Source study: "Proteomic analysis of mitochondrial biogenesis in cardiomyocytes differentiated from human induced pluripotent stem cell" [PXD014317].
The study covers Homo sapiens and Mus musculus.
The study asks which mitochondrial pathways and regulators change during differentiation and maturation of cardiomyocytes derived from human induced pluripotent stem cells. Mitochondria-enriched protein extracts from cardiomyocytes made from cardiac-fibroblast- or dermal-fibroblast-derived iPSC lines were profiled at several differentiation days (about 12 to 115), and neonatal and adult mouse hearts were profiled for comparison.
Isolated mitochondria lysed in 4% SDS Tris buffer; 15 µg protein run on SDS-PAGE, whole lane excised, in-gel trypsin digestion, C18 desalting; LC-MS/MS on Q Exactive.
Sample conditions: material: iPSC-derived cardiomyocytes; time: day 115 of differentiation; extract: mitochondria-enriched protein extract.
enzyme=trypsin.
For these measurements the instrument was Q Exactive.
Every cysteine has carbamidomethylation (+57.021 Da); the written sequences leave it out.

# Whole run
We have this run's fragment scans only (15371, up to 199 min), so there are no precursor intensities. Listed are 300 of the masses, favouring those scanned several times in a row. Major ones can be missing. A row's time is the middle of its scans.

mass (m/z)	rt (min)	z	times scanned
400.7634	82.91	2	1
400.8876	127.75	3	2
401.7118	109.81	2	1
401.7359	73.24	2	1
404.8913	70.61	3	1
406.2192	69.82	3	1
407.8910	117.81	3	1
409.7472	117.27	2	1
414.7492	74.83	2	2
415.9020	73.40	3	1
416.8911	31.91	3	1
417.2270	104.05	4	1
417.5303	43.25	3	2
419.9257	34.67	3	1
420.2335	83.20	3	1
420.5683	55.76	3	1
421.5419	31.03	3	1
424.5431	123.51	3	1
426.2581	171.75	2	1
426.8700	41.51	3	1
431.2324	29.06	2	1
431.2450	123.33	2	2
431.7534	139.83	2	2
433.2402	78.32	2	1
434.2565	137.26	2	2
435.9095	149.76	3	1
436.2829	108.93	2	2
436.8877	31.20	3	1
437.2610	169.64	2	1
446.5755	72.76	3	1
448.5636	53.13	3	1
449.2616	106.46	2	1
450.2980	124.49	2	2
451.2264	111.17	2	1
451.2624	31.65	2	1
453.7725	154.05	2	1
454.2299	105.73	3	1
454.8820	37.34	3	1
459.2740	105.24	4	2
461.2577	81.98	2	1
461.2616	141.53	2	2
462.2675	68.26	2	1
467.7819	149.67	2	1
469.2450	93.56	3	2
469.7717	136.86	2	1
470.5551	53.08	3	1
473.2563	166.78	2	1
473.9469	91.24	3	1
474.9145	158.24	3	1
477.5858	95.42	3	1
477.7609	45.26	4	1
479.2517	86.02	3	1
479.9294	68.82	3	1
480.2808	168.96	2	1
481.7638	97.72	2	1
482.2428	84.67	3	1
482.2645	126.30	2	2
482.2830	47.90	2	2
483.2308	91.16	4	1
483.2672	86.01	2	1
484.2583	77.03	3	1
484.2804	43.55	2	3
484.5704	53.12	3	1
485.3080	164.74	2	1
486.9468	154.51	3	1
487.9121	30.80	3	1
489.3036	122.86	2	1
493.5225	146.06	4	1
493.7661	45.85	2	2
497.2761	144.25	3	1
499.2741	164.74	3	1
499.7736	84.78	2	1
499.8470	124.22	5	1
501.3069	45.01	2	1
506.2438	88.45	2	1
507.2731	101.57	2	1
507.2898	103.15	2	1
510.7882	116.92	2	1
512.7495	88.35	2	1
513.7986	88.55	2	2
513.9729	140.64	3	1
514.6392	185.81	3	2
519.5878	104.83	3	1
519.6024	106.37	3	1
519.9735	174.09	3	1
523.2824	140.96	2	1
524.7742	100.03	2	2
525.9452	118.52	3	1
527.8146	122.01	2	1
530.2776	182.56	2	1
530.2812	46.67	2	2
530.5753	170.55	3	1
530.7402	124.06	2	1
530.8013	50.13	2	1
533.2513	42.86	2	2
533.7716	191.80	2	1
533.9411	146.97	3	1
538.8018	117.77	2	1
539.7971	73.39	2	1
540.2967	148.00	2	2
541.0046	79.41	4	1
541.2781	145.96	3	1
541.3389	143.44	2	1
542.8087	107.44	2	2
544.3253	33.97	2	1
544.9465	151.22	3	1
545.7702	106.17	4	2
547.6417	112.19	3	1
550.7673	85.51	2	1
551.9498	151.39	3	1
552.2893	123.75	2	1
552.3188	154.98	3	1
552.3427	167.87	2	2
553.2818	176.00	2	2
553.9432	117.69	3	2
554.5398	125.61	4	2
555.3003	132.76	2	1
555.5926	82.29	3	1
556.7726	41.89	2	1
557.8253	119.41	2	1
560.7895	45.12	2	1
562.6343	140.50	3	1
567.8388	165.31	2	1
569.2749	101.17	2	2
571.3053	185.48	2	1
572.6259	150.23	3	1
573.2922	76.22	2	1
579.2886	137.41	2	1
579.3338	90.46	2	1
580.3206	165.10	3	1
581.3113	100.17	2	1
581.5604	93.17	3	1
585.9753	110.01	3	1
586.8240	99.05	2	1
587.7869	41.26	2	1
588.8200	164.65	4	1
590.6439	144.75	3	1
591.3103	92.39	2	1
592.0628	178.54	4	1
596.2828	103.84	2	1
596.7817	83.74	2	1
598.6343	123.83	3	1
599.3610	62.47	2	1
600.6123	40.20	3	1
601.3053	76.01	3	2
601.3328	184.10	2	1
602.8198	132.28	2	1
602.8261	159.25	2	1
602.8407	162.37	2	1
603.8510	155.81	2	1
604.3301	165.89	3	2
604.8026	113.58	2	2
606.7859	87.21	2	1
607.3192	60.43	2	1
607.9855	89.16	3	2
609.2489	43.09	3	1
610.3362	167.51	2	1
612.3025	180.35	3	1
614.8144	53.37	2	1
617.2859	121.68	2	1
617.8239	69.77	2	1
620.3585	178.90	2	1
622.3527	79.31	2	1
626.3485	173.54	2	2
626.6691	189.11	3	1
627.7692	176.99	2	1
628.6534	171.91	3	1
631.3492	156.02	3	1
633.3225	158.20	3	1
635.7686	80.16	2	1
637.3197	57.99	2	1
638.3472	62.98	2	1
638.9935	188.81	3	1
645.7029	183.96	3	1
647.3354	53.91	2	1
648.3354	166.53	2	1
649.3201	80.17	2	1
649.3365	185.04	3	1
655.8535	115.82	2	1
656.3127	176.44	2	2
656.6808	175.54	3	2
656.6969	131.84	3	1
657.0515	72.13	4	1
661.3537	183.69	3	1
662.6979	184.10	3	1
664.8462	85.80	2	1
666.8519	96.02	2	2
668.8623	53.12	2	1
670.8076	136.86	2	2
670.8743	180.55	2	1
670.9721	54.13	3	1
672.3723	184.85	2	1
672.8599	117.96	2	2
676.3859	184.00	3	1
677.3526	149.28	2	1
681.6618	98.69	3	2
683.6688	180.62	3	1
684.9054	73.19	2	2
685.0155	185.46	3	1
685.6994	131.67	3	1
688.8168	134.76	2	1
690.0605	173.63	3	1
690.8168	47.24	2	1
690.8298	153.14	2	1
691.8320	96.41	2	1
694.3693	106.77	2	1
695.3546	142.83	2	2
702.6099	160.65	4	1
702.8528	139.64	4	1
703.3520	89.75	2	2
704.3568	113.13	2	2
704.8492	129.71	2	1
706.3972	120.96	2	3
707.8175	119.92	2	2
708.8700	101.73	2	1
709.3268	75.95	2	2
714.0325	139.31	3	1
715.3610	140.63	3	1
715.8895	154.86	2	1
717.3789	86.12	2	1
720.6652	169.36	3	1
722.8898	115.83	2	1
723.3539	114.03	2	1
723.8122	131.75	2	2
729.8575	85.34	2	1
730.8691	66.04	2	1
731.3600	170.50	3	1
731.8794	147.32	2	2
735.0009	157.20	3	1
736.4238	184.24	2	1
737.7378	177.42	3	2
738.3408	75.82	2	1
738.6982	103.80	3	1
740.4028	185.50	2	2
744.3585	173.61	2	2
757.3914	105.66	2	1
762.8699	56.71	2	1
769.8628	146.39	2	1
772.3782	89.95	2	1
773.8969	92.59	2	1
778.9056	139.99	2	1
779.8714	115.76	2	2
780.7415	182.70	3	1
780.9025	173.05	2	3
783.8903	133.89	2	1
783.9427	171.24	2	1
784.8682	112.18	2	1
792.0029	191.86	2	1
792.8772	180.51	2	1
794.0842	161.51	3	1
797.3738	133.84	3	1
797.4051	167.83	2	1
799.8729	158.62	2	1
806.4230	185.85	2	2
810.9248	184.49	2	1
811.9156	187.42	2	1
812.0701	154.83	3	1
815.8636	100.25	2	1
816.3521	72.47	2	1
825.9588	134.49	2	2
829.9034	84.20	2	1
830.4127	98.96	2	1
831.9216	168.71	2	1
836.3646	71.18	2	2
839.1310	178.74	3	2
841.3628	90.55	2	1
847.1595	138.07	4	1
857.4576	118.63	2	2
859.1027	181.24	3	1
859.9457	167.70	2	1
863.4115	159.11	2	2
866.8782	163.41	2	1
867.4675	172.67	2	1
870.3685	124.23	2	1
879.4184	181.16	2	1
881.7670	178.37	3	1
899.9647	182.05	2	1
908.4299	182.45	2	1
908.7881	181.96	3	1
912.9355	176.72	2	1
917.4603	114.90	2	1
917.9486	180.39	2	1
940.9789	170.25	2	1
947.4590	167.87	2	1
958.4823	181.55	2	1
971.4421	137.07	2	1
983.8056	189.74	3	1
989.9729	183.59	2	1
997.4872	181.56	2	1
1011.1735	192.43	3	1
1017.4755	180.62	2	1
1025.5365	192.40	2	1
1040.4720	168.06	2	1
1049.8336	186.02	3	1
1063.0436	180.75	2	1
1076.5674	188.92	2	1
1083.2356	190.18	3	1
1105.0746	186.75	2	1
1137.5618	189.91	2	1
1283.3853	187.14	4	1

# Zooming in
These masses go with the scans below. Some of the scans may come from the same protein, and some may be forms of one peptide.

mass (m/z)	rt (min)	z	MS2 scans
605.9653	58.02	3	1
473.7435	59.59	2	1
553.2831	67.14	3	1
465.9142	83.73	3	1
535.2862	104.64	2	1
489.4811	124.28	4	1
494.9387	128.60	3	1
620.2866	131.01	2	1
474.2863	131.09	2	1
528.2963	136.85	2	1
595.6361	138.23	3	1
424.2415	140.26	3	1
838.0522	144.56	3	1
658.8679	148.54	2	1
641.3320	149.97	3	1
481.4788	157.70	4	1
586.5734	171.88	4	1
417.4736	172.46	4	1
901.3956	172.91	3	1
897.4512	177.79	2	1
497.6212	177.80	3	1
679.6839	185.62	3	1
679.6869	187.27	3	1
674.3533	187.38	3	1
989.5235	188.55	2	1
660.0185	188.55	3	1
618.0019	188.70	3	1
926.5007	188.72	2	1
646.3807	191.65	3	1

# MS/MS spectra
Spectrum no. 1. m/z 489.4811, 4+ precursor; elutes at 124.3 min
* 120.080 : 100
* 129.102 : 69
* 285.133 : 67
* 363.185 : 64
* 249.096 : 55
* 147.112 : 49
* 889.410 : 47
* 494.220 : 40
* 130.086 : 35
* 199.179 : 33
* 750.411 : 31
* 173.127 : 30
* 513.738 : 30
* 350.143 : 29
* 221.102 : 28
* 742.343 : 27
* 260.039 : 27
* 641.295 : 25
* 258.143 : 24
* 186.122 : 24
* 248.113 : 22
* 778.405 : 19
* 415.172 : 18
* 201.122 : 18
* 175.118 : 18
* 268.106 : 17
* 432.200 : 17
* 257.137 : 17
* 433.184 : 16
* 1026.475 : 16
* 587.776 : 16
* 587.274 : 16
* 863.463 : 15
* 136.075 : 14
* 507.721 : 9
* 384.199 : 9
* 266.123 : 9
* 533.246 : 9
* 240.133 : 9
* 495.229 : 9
What it could be:
- QHTTTNVFHFTFMSEK (0.99)
Marked peaks: 120.080 [immonium F], 129.102 [y1-H2O], 130.086 [y1-NH3], 147.112 [y1], 248.113 [b2-H2O], 249.096 [b2-NH3], 258.143 [y2-H2O], 266.123 [b2], 285.133 [b5++], 350.143 [b3-NH3], 363.185 [y3], 384.199 [int. VFH], 432.200 [int. FHF], 494.220 [y4], 513.738 [y8++], 533.246 [int. FHFT], 587.274 [y9++], 587.776 [y9++ 13C], 641.295 [y5], 742.343 [y6], 889.410 [y7], 1026.475 [y8]

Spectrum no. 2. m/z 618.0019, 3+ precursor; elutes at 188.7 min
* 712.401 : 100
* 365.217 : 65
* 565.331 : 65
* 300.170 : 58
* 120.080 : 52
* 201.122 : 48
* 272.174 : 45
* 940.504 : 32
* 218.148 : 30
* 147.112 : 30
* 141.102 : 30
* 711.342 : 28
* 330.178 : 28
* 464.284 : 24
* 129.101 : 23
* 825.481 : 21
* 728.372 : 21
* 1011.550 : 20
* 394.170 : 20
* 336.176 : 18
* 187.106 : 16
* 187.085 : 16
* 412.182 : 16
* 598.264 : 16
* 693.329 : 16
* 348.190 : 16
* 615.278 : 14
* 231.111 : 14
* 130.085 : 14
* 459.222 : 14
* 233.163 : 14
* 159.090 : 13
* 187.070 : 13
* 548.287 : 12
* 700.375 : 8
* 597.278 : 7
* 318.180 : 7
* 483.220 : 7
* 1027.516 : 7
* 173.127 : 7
What it could be:
- LWISNGGLADIFTVFAK (0.50)
- IWISNGGLADIFTVFAK (0.50)
The sequence fits with Ile and with Leu.
Marked peaks (first sequence): 120.080 [immonium F], 129.101 [y1-H2O], 130.085 [y1-NH3], 147.112 [y1], 159.090 [immonium W], 187.070 [int. AD], 201.122 [y2-NH3], 218.148 [y2], 272.174 [a2], 300.170 [b2], 318.180 [int. VFA], 348.190 [y3-NH3], 365.217 [y3], 464.284 [y4], 565.331 [y5], 700.375 [a7], 711.342 [b7-NH3], 712.401 [y6], 728.372 [b7], 825.481 [y7], 940.504 [y8], 1011.550 [y9], 1027.516 [b10]

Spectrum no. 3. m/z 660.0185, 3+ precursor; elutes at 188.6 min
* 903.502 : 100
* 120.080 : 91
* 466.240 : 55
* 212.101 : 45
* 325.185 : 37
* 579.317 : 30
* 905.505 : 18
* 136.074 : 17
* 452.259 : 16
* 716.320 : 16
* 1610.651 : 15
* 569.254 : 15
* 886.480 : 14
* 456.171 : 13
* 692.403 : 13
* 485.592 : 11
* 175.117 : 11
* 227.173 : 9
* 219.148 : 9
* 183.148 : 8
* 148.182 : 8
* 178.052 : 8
What it could be:
- PDENIFLFVPNLIGYAR (0.99)
Marked peaks: 120.080 [immonium F], 136.074 [immonium Y], 175.117 [y1], 212.101 [int. PN], 227.173 [int. LI], 325.185 [int. PNL], 452.259 [y8++], 456.171 [b4], 466.240 [y4], 569.254 [b5], 579.317 [y5], 692.403 [y6], 716.320 [b6], 886.480 [y8-NH3], 903.502 [y8]

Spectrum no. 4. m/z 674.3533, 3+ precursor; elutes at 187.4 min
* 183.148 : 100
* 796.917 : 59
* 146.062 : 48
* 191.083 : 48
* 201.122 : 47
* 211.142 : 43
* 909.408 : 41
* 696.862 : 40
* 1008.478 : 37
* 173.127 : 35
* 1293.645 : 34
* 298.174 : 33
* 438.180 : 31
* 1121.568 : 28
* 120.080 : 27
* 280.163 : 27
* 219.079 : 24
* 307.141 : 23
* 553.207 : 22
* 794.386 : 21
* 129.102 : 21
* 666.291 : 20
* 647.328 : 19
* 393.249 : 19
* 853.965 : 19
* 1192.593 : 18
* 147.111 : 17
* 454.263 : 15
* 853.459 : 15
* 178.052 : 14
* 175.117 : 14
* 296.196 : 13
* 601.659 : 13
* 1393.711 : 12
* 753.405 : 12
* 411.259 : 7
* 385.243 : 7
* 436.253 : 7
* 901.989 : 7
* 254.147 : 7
What it could be:
- MSPLSIVTALVDKIDMCK (0.99)
Marked peaks: 129.102 [y1-H2O], 147.111 [y1], 173.127 [int. LS-CO], 183.148 [int. PL-CO], 191.083 [a2], 201.122 [int. LS], 211.142 [int. PL], 219.079 [b2], 280.163 [int. SPL-H2O], 298.174 [int. SPL], 307.141 [y2], 385.243 [int. IVTA], 411.259 [int. PLSI], 438.180 [y3], 553.207 [y4], 601.659 [y16+++], 647.328 [y11++], 666.291 [y5], 696.862 [y12++], 753.405 [y13++], 794.386 [y6], 796.917 [y14++], 853.459 [y15++], 853.965 [y15++ 13C], 901.989 [y16++], 909.408 [y7], 1008.478 [y8], 1121.568 [y9], 1192.593 [y10], 1293.645 [y11]

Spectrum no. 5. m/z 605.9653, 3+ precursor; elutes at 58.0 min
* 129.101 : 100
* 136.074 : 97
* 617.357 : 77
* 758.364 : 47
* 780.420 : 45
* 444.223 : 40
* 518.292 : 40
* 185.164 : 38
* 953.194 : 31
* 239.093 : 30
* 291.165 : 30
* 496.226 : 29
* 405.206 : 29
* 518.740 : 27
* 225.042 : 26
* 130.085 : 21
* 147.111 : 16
What it could be:
- TRADKEGDYYVLNGSK (0.99)
Marked peaks: 129.101 [y1-H2O], 130.085 [y1-NH3], 136.074 [immonium Y], 147.111 [y1], 291.165 [y3], 405.206 [y4], 444.223 [b4], 518.292 [y5], 518.740 [b9++], 617.357 [y6], 758.364 [b7], 780.420 [y7]

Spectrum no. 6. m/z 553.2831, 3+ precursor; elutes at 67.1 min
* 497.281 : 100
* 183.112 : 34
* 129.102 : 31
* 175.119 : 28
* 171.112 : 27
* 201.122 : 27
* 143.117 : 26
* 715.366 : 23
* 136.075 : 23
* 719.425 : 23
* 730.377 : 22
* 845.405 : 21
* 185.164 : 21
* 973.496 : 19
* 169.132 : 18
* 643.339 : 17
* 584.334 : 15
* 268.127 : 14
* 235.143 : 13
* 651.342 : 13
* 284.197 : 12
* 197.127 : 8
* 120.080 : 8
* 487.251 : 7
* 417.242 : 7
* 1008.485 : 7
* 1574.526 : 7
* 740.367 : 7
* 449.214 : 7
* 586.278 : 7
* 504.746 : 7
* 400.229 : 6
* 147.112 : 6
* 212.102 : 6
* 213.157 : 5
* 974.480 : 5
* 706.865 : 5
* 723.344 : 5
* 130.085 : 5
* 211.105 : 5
What it could be:
- EVGAGTAVKDSPEIER (0.99)
Marked peaks: 175.119 [y1], 201.122 [a2], 211.105 [b2-H2O], 268.127 [b3-H2O], 417.242 [y3], 487.251 [y8++], 586.278 [b7], 643.339 [y5], 651.342 [y12++], 706.865 [y14-NH3++], 715.366 [y14++], 730.377 [y6], 845.405 [y7], 973.496 [y8]

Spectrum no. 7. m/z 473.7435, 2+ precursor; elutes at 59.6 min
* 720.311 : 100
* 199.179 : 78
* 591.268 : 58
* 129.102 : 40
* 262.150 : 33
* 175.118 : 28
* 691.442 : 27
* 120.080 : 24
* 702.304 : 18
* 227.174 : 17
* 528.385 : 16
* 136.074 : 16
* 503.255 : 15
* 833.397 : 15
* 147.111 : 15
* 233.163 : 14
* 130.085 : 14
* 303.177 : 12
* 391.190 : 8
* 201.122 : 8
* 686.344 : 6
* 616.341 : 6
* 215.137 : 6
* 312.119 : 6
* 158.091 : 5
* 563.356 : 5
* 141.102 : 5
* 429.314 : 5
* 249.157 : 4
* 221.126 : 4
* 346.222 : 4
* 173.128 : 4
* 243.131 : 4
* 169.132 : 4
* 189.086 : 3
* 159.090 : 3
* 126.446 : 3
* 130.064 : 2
What it could be:
- IIEAEESR (0.99)
Marked peaks: 158.091 [y1-NH3], 175.118 [y1], 199.179 [a2], 215.137 [int. IE-CO], 227.174 [b2], 243.131 [int. IE], 262.150 [y2], 391.190 [y3], 591.268 [y5], 702.304 [y6-H2O], 720.311 [y6], 833.397 [y7]

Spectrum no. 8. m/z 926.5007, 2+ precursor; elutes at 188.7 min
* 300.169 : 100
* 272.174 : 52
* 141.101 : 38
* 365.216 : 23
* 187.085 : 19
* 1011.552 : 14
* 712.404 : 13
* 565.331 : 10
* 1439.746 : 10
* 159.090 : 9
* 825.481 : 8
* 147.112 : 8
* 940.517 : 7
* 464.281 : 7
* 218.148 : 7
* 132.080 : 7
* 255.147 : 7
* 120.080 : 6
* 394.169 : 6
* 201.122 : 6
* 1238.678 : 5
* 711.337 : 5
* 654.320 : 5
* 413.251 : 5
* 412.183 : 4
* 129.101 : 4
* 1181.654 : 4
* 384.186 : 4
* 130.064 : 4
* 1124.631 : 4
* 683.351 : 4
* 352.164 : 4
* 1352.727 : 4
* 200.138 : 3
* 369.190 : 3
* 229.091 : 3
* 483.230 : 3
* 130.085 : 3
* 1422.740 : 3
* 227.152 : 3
What it could be:
- LWISNGGLADIFTVFAK (0.50)
- IWISNGGLADIFTVFAK (0.50)
The sequence fits with Ile and with Leu.
Marked peaks (first sequence): 120.080 [immonium F], 129.101 [y1-H2O], 130.085 [y1-NH3], 147.112 [y1], 159.090 [immonium W], 200.138 [y2-H2O], 201.122 [y2-NH3], 218.148 [y2], 229.091 [int. NGG], 272.174 [a2], 300.169 [b2], 365.216 [y3], 413.251 [b3], 464.281 [y4], 565.331 [y5], 654.320 [b6-NH3], 711.337 [b7-NH3], 712.404 [y6], 825.481 [y7], 940.517 [y8], 1011.552 [y9], 1124.631 [y10], 1181.654 [y11], 1238.678 [y12], 1352.727 [y13], 1422.740 [y14-NH3], 1439.746 [y14]

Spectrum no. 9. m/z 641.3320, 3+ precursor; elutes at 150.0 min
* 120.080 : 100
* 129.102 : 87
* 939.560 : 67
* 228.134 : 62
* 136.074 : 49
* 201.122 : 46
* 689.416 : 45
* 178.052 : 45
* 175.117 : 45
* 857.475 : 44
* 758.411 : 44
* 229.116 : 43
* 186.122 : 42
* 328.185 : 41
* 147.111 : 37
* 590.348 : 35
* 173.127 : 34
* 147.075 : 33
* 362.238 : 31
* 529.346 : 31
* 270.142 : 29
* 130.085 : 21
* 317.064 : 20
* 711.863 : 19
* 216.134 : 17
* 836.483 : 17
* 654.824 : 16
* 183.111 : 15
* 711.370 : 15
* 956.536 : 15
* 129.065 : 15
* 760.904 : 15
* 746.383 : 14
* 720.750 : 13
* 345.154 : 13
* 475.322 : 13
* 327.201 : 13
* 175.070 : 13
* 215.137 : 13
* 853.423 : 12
What it could be:
- SSLNVLDDNQFVDISKK (0.99)
Marked peaks: 120.080 [immonium F], 129.102 [y1-H2O], 130.085 [y1-NH3], 147.075 [a2], 147.111 [y1], 175.070 [b2], 270.142 [b3-H2O], 327.201 [int. LNV], 328.185 [int. VLD], 362.238 [y3], 475.322 [y4], 590.348 [y5], 654.824 [y11++], 689.416 [y6], 711.370 [y12++], 760.904 [y13++], 836.483 [y7]

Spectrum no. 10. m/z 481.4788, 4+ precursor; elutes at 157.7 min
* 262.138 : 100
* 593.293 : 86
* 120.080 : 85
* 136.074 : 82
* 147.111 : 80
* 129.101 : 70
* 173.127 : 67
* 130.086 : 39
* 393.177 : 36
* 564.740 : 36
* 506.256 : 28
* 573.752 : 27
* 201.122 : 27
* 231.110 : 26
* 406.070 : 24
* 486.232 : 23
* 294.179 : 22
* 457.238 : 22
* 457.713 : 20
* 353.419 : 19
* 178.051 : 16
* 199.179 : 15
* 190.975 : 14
What it could be:
- EKEHYCLADLASLMDK (0.90)
Marked peaks: 129.101 [y1-H2O], 130.086 [y1-NH3], 136.074 [immonium Y], 147.111 [y1], 173.127 [int. SL-CO], 201.122 [int. SL], 262.138 [y2], 393.177 [y3], 506.256 [y4], 564.740 [b9-H2O++], 573.752 [b9++], 593.293 [y5]

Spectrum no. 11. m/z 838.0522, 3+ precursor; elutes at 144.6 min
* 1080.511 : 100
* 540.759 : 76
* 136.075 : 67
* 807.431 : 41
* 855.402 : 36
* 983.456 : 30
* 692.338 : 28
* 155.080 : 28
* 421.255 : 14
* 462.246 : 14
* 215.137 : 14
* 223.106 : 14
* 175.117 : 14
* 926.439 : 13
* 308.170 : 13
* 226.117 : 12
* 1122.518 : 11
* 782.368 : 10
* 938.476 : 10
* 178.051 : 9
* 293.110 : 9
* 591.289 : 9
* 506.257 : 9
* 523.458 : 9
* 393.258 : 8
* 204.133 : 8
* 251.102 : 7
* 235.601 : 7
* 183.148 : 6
What it could be:
- VAHIVTGEMDSYEPGAYTEGVMR (0.99)
Marked peaks: 136.075 [immonium Y], 155.080 [int. PG], 175.117 [y1], 223.106 [int. SY-CO], 226.117 [int. PGA], 251.102 [int. SY], 293.110 [int. YE], 308.170 [b3], 393.258 [a4], 421.255 [b4], 462.246 [y4], 540.759 [y10++], 591.289 [y5], 692.338 [y6], 807.431 [b8], 855.402 [y7], 926.439 [y8], 938.476 [b9], 983.456 [y9], 1080.511 [y10], 1122.518 [b11-H2O]

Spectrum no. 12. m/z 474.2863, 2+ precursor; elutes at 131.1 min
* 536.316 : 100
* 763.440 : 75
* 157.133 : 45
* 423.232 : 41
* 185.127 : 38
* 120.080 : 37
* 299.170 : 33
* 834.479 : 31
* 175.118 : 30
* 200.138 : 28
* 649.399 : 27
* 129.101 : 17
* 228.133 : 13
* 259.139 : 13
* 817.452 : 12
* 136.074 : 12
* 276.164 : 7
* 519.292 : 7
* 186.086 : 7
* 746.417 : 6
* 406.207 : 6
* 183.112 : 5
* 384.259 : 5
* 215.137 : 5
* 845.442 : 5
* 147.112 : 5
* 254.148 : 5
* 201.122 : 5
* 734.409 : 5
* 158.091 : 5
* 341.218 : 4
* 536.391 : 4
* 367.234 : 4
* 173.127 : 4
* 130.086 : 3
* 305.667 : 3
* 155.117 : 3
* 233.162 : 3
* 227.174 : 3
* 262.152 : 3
What it could be:
- LANILFTR (0.98)
Marked peaks: 120.080 [immonium F], 157.133 [a2], 158.091 [y1-NH3], 175.118 [y1], 185.127 [b2], 186.086 [int. AN], 200.138 [int. NI-CO], 227.174 [int. IL], 228.133 [int. NI], 259.139 [y2-NH3], 276.164 [y2], 299.170 [b3], 341.218 [int. NIL], 406.207 [y3-NH3], 423.232 [y3], 519.292 [y4-NH3], 536.316 [y4], 649.399 [y5], 746.417 [y6-NH3], 763.440 [y6], 817.452 [y7-NH3], 834.479 [y7]

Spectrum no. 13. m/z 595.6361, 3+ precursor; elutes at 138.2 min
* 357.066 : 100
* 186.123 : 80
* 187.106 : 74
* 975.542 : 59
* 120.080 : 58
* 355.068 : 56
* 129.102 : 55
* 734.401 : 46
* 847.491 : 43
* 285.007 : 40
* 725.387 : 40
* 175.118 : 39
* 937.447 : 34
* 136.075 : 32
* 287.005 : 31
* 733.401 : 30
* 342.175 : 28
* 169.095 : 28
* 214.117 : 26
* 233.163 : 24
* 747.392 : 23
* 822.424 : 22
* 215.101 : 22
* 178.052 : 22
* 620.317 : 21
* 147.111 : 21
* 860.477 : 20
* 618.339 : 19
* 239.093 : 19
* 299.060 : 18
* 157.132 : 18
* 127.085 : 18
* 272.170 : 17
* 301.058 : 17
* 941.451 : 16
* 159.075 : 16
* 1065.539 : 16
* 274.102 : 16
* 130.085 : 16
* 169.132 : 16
What it could be:
- TGDTVVFKDGQYWIR (0.90)
Marked peaks: 120.080 [immonium F], 136.075 [immonium Y], 159.075 [b2], 175.118 [y1], 274.102 [b3], 620.317 [y4-NH3], 747.392 [y12-H2O++], 822.424 [y6], 937.447 [y7], 1065.539 [y8]

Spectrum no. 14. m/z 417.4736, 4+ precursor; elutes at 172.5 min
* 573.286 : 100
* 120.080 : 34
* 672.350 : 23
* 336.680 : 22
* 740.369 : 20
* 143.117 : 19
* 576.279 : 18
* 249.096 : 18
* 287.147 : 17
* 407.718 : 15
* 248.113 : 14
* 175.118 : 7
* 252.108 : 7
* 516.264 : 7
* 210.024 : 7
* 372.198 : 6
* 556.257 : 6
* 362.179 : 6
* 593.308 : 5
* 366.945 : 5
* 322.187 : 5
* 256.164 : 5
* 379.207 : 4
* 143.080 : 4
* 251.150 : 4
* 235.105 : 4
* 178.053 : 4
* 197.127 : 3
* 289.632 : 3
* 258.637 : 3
What it could be:
- QHLVDFLAAVGGHFR (0.99)
Marked peaks: 120.080 [immonium F], 143.080 [int. AA], 175.118 [y1], 248.113 [b2-H2O], 249.096 [b2-NH3], 251.150 [int. HL], 252.108 [int. GGH], 256.164 [int. LAA], 258.637 [y4++], 287.147 [y5++], 322.187 [y2], 336.680 [y6++], 362.179 [b3-NH3], 372.198 [y7++], 379.207 [b3], 407.718 [y8++], 516.264 [y4], 556.257 [y5-NH3], 573.286 [y5], 576.279 [b5-NH3], 672.350 [y6], 740.369 [b6]

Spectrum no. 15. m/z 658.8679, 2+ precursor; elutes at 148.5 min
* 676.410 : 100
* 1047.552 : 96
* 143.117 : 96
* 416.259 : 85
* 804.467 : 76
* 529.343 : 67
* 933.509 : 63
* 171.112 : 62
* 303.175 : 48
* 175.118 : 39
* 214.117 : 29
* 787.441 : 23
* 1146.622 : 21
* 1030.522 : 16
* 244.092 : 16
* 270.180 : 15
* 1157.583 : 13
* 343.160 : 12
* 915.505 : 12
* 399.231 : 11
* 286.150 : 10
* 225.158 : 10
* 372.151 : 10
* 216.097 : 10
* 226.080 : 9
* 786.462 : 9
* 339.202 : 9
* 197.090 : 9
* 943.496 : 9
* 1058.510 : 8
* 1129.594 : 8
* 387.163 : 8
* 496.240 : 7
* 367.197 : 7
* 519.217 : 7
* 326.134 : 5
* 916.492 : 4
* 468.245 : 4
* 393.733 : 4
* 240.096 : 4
What it could be:
- GIVNEQFLLQR (0.99)
Marked peaks: 143.117 [a2], 171.112 [b2], 175.118 [y1], 214.117 [int. VN], 216.097 [int. NE-CO], 226.080 [int. NE-H2O], 244.092 [int. NE], 270.180 [b3], 286.150 [y2-NH3], 303.175 [y2], 343.160 [int. VNE], 367.197 [b4-NH3], 372.151 [int. NEQ], 399.231 [y3-NH3], 416.259 [y3], 496.240 [b5-NH3], 519.217 [int. NEQF], 529.343 [y4], 676.410 [y5], 787.441 [y6-NH3], 804.467 [y6], 915.505 [y7-H2O], 933.509 [y7], 1030.522 [y8-NH3], 1047.552 [y8], 1129.594 [y9-NH3], 1146.622 [y9]

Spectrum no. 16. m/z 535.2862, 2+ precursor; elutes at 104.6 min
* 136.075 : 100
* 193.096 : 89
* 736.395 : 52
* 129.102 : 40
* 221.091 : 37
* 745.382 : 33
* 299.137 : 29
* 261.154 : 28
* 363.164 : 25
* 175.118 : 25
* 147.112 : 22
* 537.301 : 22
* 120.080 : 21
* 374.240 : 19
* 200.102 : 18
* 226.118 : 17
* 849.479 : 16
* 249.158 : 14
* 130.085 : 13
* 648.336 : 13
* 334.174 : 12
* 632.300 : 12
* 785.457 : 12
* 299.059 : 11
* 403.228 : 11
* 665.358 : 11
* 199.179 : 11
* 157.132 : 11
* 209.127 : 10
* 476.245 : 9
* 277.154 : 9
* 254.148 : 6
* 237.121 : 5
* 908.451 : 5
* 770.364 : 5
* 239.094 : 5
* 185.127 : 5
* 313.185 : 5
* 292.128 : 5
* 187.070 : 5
What it could be:
- GYIAQYLNK (0.99)
Marked peaks: 129.102 [y1-H2O], 130.085 [y1-NH3], 136.075 [immonium Y], 147.112 [y1], 157.132 [int. IA-CO], 185.127 [int. IA], 193.096 [a2], 200.102 [int. AQ], 221.091 [b2], 249.158 [int. YI-CO], 261.154 [y2], 277.154 [int. YI], 292.128 [int. QY], 313.185 [int. IAQ], 334.174 [b3], 363.164 [int. AQY], 374.240 [y3], 476.245 [int. YIAQ], 537.301 [y4], 648.336 [y5-NH3], 665.358 [y5], 736.395 [y6], 849.479 [y7]

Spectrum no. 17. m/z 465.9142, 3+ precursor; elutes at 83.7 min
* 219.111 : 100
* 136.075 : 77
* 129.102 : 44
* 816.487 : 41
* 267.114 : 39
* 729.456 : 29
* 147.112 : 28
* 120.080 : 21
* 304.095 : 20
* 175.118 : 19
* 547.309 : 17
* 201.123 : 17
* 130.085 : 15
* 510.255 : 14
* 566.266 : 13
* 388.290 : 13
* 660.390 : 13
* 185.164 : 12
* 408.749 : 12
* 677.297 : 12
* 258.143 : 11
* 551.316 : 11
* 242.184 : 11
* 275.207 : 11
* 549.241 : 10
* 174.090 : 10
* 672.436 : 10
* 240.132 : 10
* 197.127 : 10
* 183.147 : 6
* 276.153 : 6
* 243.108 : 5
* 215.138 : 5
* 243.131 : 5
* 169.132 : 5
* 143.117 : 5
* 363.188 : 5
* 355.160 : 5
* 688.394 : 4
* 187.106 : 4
What it could be:
- YMGDLSGGQVLKK (0.99)
Marked peaks: 129.102 [y1-H2O], 130.085 [y1-NH3], 136.075 [immonium Y], 147.112 [y1], 201.123 [int. LS], 240.132 [int. LSG-H2O], 242.184 [int. LK], 243.108 [int. GGQ], 258.143 [int. LSG], 267.114 [a2], 275.207 [y2], 304.095 [int. MGD], 388.290 [y3], 408.749 [y8++], 551.316 [y11++], 672.436 [y6], 729.456 [y7], 816.487 [y8]

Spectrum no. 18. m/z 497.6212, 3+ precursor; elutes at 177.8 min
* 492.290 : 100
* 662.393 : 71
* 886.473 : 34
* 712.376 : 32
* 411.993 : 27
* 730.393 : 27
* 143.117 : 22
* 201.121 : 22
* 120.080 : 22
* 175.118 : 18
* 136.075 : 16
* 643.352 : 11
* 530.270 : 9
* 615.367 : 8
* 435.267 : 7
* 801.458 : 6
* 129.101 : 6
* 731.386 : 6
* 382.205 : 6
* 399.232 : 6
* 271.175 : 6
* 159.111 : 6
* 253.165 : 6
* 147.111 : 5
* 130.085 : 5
What it could be:
- LREMLSVGLGFLR (0.99)
Marked peaks: 120.080 [immonium F], 175.118 [y1], 201.121 [int. LS], 253.165 [b2-NH3], 271.175 [y2-NH3], 382.205 [b3-NH3], 399.232 [b3], 435.267 [y3], 492.290 [y4], 530.270 [b4], 643.352 [b5], 662.393 [y6], 712.376 [b6-H2O], 730.393 [b6], 886.473 [b8]

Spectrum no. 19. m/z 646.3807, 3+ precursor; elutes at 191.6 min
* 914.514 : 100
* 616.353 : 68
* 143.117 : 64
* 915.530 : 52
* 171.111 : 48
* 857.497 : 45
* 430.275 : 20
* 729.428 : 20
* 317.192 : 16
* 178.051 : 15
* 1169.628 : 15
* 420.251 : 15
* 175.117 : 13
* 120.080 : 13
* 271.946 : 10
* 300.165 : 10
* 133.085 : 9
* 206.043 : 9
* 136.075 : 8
What it could be:
- AVATAAAVLAALGGALWLAAR (0.90)
Marked peaks: 143.117 [a2], 171.111 [b2], 175.117 [y1], 300.165 [y3-NH3], 317.192 [y3], 430.275 [y4], 616.353 [y5], 729.428 [y6], 857.497 [y8], 914.514 [y9]

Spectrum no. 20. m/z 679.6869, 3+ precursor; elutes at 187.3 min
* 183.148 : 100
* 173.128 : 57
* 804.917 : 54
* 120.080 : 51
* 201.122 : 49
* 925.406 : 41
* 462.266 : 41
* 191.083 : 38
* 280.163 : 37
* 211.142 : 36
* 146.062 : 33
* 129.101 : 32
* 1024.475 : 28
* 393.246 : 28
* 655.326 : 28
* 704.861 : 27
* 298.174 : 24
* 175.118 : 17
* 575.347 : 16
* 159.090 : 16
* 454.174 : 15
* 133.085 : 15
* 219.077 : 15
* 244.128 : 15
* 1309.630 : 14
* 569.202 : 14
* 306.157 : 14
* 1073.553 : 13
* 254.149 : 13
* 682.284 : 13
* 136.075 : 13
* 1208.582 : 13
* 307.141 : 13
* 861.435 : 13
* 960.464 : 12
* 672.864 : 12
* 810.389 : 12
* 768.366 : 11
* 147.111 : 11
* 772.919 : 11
Relative to scan 4, this peptide measures about 16.00 Da heavier. Recurring here: scan 4's b2, y1 and y2. Moved by the same mass: that scan's y3 to 454.174, y4 to 569.202, y5 to 682.284, y6 to 810.389, y7 to 925.406.
What it could be:
- MSPLSIVTALVDKIDM(+15.99)CK (0.99)
Marked peaks: 129.101 [y1-H2O], 147.111 [y1], 191.083 [a2], 219.077 [b2], 280.163 [int. SPL-H2O], 298.174 [int. SPL], 307.141 [y2], 454.174 [y3], 569.202 [y4], 655.326 [y11++], 682.284 [y5], 704.861 [y12++], 772.919 [y14-CH4SO++], 804.917 [y14++], 810.389 [y6], 925.406 [y7], 1024.475 [y8], 1073.553 [y9-CH4SO], 1208.582 [y10], 1309.630 [y11]

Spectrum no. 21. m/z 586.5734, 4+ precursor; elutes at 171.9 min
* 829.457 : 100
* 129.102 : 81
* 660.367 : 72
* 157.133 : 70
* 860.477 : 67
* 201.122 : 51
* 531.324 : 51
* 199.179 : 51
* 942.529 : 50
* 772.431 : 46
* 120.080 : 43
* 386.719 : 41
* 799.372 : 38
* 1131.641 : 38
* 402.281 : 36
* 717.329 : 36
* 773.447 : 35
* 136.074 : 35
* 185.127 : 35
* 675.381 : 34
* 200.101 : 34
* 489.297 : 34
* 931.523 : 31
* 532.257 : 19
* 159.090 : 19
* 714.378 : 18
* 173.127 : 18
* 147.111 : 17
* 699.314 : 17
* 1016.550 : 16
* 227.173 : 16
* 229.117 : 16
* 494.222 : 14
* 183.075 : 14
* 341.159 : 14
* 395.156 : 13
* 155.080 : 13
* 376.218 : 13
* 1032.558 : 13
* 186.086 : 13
What it could be:
- IAQEATVLKDELTASLEEVRK (0.90)
Marked peaks: 129.102 [y1-H2O], 147.111 [y1], 157.133 [a2], 185.127 [b2], 402.281 [y3], 531.324 [y4], 660.367 [y5], 773.447 [y6], 860.477 [y7], 931.523 [y8], 942.529 [y17-H2O++], 1032.558 [y9]

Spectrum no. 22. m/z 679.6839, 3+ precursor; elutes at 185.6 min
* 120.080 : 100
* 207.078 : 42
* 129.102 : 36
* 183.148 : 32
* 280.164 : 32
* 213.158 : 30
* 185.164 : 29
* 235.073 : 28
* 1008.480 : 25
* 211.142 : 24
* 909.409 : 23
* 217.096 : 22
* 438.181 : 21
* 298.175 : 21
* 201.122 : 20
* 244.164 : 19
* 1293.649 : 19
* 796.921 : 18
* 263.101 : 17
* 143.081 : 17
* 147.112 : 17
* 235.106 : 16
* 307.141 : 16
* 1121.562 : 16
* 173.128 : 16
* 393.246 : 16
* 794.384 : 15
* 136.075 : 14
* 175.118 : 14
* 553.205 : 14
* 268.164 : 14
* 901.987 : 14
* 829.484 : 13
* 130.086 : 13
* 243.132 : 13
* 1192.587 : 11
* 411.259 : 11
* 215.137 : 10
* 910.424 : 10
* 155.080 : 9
Against scan 4, the neutral mass is about 15.99 Da heavier. The peaks in common include that scan's y6, y7, y8, y9, y10, y11, y14++ and y16++. Moved by the same mass: that scan's b2 to 235.073.
What it could be:
- M(+15.99)SPLSIVTALVDKIDMCK (0.99)
Marked peaks: 129.102 [y1-H2O], 130.086 [y1-NH3], 147.112 [y1], 207.078 [a2], 235.073 [b2], 280.164 [int. SPL-H2O], 298.175 [int. SPL], 307.141 [y2], 411.259 [int. PLSI], 438.181 [y3], 553.205 [y4], 794.384 [y6], 796.921 [y14++], 901.987 [y16++], 909.409 [y7], 1008.480 [y8], 1121.562 [y9], 1192.587 [y10], 1293.649 [y11]

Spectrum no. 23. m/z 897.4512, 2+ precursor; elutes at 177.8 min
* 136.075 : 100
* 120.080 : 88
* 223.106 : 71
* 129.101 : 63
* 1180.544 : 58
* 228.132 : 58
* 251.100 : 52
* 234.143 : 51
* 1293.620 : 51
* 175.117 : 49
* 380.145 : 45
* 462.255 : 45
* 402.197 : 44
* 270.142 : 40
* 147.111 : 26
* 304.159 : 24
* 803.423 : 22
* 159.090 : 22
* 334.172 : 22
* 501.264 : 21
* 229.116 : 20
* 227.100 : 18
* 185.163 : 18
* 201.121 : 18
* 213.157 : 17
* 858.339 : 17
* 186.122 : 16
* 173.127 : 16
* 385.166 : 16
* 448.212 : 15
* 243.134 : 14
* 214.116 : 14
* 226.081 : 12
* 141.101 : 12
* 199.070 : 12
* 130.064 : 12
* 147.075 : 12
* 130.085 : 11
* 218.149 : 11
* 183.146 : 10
What it could be:
- SSLNVLDDNQFVDISK (0.90)
Marked peaks: 120.080 [immonium F], 129.101 [y1-H2O], 130.085 [y1-NH3], 147.075 [a2], 147.111 [y1], 234.143 [y2], 270.142 [b3-H2O], 385.166 [b4-NH3], 402.197 [b4], 462.255 [y4], 501.264 [b5], 1180.544 [y10], 1293.620 [y11]

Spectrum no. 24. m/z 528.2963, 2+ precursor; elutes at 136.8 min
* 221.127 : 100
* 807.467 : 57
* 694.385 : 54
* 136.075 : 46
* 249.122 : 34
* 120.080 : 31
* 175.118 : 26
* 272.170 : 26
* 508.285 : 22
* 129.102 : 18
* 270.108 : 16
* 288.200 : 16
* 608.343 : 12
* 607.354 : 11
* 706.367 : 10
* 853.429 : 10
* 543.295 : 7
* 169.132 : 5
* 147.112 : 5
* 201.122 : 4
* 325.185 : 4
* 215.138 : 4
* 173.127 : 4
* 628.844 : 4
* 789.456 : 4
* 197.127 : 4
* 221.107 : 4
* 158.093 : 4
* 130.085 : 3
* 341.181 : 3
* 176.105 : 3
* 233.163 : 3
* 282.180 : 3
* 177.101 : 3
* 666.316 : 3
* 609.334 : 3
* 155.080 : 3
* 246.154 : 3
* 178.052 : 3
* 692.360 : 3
What it could be:
- TFLSVYVAR (0.99)
Marked peaks: 120.080 [immonium F], 136.075 [immonium Y], 158.093 [y1-NH3], 173.127 [int. LS-CO], 175.118 [y1], 201.122 [int. LS], 221.127 [a2], 246.154 [y2], 249.122 [b2], 508.285 [y4], 607.354 [y5], 694.385 [y6], 789.456 [y7-H2O], 807.467 [y7]

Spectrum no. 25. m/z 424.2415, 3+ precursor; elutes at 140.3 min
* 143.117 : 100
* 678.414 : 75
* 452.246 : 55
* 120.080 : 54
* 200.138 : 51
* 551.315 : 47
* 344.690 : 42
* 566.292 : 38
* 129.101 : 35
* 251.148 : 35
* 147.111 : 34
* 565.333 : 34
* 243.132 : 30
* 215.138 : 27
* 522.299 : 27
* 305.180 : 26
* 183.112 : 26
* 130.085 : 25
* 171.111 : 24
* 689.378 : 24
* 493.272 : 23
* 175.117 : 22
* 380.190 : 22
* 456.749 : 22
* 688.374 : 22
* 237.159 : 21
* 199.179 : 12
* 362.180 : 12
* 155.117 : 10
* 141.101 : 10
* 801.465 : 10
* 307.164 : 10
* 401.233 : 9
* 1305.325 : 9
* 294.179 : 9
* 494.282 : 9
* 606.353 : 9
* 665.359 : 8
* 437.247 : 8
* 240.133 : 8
What it could be:
- NLLEIHGSLFK (0.99)
Marked peaks: 120.080 [immonium F], 129.101 [y1-H2O], 130.085 [y1-NH3], 147.111 [y1], 200.138 [a2], 215.138 [int. LE-CO], 243.132 [int. LE], 251.148 [int. IH], 294.179 [y2], 344.690 [y6++], 362.180 [int. EIH-H2O], 380.190 [int. EIH], 401.233 [y7++], 452.246 [b4-H2O], 456.749 [y8-H2O++], 493.272 [int. LEIH], 522.299 [y9++], 551.315 [y5], 565.333 [b5-H2O], 688.374 [y6]

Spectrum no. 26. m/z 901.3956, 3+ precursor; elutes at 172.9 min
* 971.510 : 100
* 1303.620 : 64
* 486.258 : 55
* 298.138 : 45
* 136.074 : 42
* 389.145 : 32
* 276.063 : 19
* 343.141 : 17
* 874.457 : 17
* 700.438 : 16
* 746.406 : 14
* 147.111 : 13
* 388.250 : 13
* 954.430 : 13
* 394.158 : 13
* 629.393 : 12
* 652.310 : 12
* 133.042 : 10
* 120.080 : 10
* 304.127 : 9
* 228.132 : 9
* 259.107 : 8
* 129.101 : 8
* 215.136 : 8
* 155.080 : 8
What it could be:
- MTEEPLM(+15.99)CAYCVTEPGAGSDVAGIK (0.40)
- M(+15.99)TEEPLMCAYCVTEPGAGSDVAGIK (0.20)
The fragments leave the site open.
Marked peaks (first sequence): 129.101 [y1-H2O], 133.042 [immonium C(cam)], 136.074 [immonium Y], 147.111 [y1], 155.080 [int. PG], 228.132 [int. VAG], 388.250 [y4], 486.258 [y11++], 746.406 [y8], 874.457 [y10], 971.510 [y11]

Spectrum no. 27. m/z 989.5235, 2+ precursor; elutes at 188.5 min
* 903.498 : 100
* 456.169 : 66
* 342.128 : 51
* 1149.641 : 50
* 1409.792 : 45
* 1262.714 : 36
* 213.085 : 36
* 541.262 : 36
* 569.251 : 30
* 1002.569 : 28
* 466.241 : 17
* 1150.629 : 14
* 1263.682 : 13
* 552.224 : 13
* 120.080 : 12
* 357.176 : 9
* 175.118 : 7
The same neutral mass as scan 3, at another charge and at about the same time. The peaks in common include that scan's b4, b5, y1, y4 and y8.
What it could be:
- PDENIFLFVPNLIGYAR (0.99)
Marked peaks: 120.080 [immonium F], 175.118 [y1], 213.085 [b2], 342.128 [b3], 357.176 [int. ENI], 456.169 [b4], 466.241 [y4], 541.262 [a5], 552.224 [b5-NH3], 569.251 [b5], 903.498 [y8], 1002.569 [y9], 1149.641 [y10], 1262.714 [y11], 1409.792 [y12]

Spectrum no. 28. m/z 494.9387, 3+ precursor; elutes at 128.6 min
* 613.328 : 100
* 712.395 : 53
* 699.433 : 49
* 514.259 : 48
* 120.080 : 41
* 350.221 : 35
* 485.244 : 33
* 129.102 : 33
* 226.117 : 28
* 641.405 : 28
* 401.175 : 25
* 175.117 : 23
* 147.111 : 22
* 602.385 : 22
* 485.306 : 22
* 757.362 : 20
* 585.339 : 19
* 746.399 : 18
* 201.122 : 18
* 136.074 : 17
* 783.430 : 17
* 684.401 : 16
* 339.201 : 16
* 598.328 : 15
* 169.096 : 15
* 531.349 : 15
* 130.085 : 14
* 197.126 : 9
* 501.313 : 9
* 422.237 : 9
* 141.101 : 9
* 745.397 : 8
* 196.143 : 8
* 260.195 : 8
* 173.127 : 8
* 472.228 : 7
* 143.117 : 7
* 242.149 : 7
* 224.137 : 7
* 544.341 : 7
What it could be:
- NGVVDADIPALLGTK (0.85)
- RWEVADLQPQLK (0.10)
More than one sequence is compatible with the scan.
Marked peaks (first sequence): 129.102 [y1-H2O], 130.085 [y1-NH3], 147.111 [y1], 201.122 [y4-NH3++], 350.221 [y7++], 485.244 [b5], 531.349 [y5], 598.328 [y12-NH3++], 602.385 [y6], 699.433 [y7]
Probable co-eluting peptide: REDLVVAPAGITLK/3 at m/z 494.63, with 260.195 [y2], 401.175 [b3], 514.259 [b4], 613.328 [b5], 712.395 [b6], 783.430 [b7]

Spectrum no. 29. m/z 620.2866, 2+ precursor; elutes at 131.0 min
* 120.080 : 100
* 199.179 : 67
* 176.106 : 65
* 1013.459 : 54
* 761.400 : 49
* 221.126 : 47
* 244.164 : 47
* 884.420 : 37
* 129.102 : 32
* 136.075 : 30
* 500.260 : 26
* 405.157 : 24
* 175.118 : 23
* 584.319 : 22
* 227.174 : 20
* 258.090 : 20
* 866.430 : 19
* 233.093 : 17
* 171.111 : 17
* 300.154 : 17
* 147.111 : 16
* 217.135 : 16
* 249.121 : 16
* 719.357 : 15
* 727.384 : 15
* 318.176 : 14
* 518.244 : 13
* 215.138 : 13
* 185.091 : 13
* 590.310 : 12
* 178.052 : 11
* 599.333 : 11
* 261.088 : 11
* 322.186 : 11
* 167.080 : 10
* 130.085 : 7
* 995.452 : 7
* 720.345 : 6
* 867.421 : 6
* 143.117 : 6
What it could be:
- FTDDPCFLPK (0.90)
Marked peaks: 120.080 [immonium F], 129.102 [y1-H2O], 130.085 [y1-NH3], 147.111 [y1], 221.126 [a2], 244.164 [y2], 249.121 [b2], 405.157 [int. PCF], 518.244 [int. PCFL], 761.400 [y6]

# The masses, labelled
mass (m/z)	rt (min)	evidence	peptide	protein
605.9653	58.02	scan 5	TRADKEGDYYVLNGSK	ACADSB
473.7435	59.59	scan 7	IIEAEESR	DNAJC11
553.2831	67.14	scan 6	EVGAGTAVKDSPEIER	NEBL
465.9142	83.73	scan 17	YMGDLSGGQVLKK	HMOX2
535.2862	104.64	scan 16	GYIAQYLNK	NDUFAF5
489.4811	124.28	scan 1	QHTTTNVFHFTFMSEK	ACOT9
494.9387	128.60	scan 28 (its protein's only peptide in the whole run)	NGVVDADIPALLGTK	NLRP4 (rests on one peptide)
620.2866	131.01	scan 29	FTDDPCFLPK	CTNNA3
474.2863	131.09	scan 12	LANILFTR	RDH14 (or a close relative)
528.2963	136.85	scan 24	TFLSVYVAR	ABCD1
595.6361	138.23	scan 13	TGDTVVFKDGQYWIR	ACSF3
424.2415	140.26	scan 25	NLLEIHGSLFK	SIRT5 (or a close relative)
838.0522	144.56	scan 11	VAHIVTGEMDSYEPGAYTEGVMR	CTNNA3
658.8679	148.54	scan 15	GIVNEQFLLQR	ACADVL
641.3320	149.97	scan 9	SSLNVLDDNQFVDISKK	CTNNA3
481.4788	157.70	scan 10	EKEHYCLADLASLMDK	MRPS27
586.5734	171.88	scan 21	IAQEATVLKDELTASLEEVRK	CTNNA3
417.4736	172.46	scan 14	QHLVDFLAAVGGHFR	YARS2
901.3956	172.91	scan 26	MTEEPLM(+15.99)CAYCVTEPGAGSDVAGIK (only a guess)	ACADM, if the peptide is right
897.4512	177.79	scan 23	SSLNVLDDNQFVDISK	CTNNA3
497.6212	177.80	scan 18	LREMLSVGLGFLR	MTDH
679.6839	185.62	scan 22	M(+15.99)SPLSIVTALVDKIDMCK	ACOT9
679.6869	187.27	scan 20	MSPLSIVTALVDKIDM(+15.99)CK	ACOT9
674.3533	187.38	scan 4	MSPLSIVTALVDKIDMCK	ACOT9
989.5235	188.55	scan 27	PDENIFLFVPNLIGYAR	CDIPT
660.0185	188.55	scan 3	PDENIFLFVPNLIGYAR	CDIPT
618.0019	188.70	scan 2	LWISNGGLADIFTVFAK (I or L uncertain)	ACADVL
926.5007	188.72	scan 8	LWISNGGLADIFTVFAK (I or L uncertain)	ACADVL
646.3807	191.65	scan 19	AVATAAAVLAALGGALWLAAR	RDH14

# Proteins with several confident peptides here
- Scans 1, 4, 20 and 22: 2 peptides of Acyl-coenzyme A thioesterase 9, mitochondrial (ACOT9, Q9Y305). These scans cover residues 139-156 and 384-399 of its 439 residues.
- Scans 2, 8 and 15: 2 peptides of Very long-chain specific acyl-CoA dehydrogenase, mitochondrial (ACADVL, P49748). These scans cover residues 248-264 and 557-567 of its 655 residues.
- Scans 9, 11, 21, 23 and 29: 5 peptides of Catenin alpha-3 (CTNNA3, Q9UI47). These scans cover residues 76-96, 108-117, 547-569 and 596-612 of its 895 residues.
- Scans 12 and 19: 2 peptides of Retinol dehydrogenase 14 (RDH14, Q9HBH5). These scans cover residues 2-22 and 222-229 of its 336 residues. 1 of the peptides could also come from a close relative.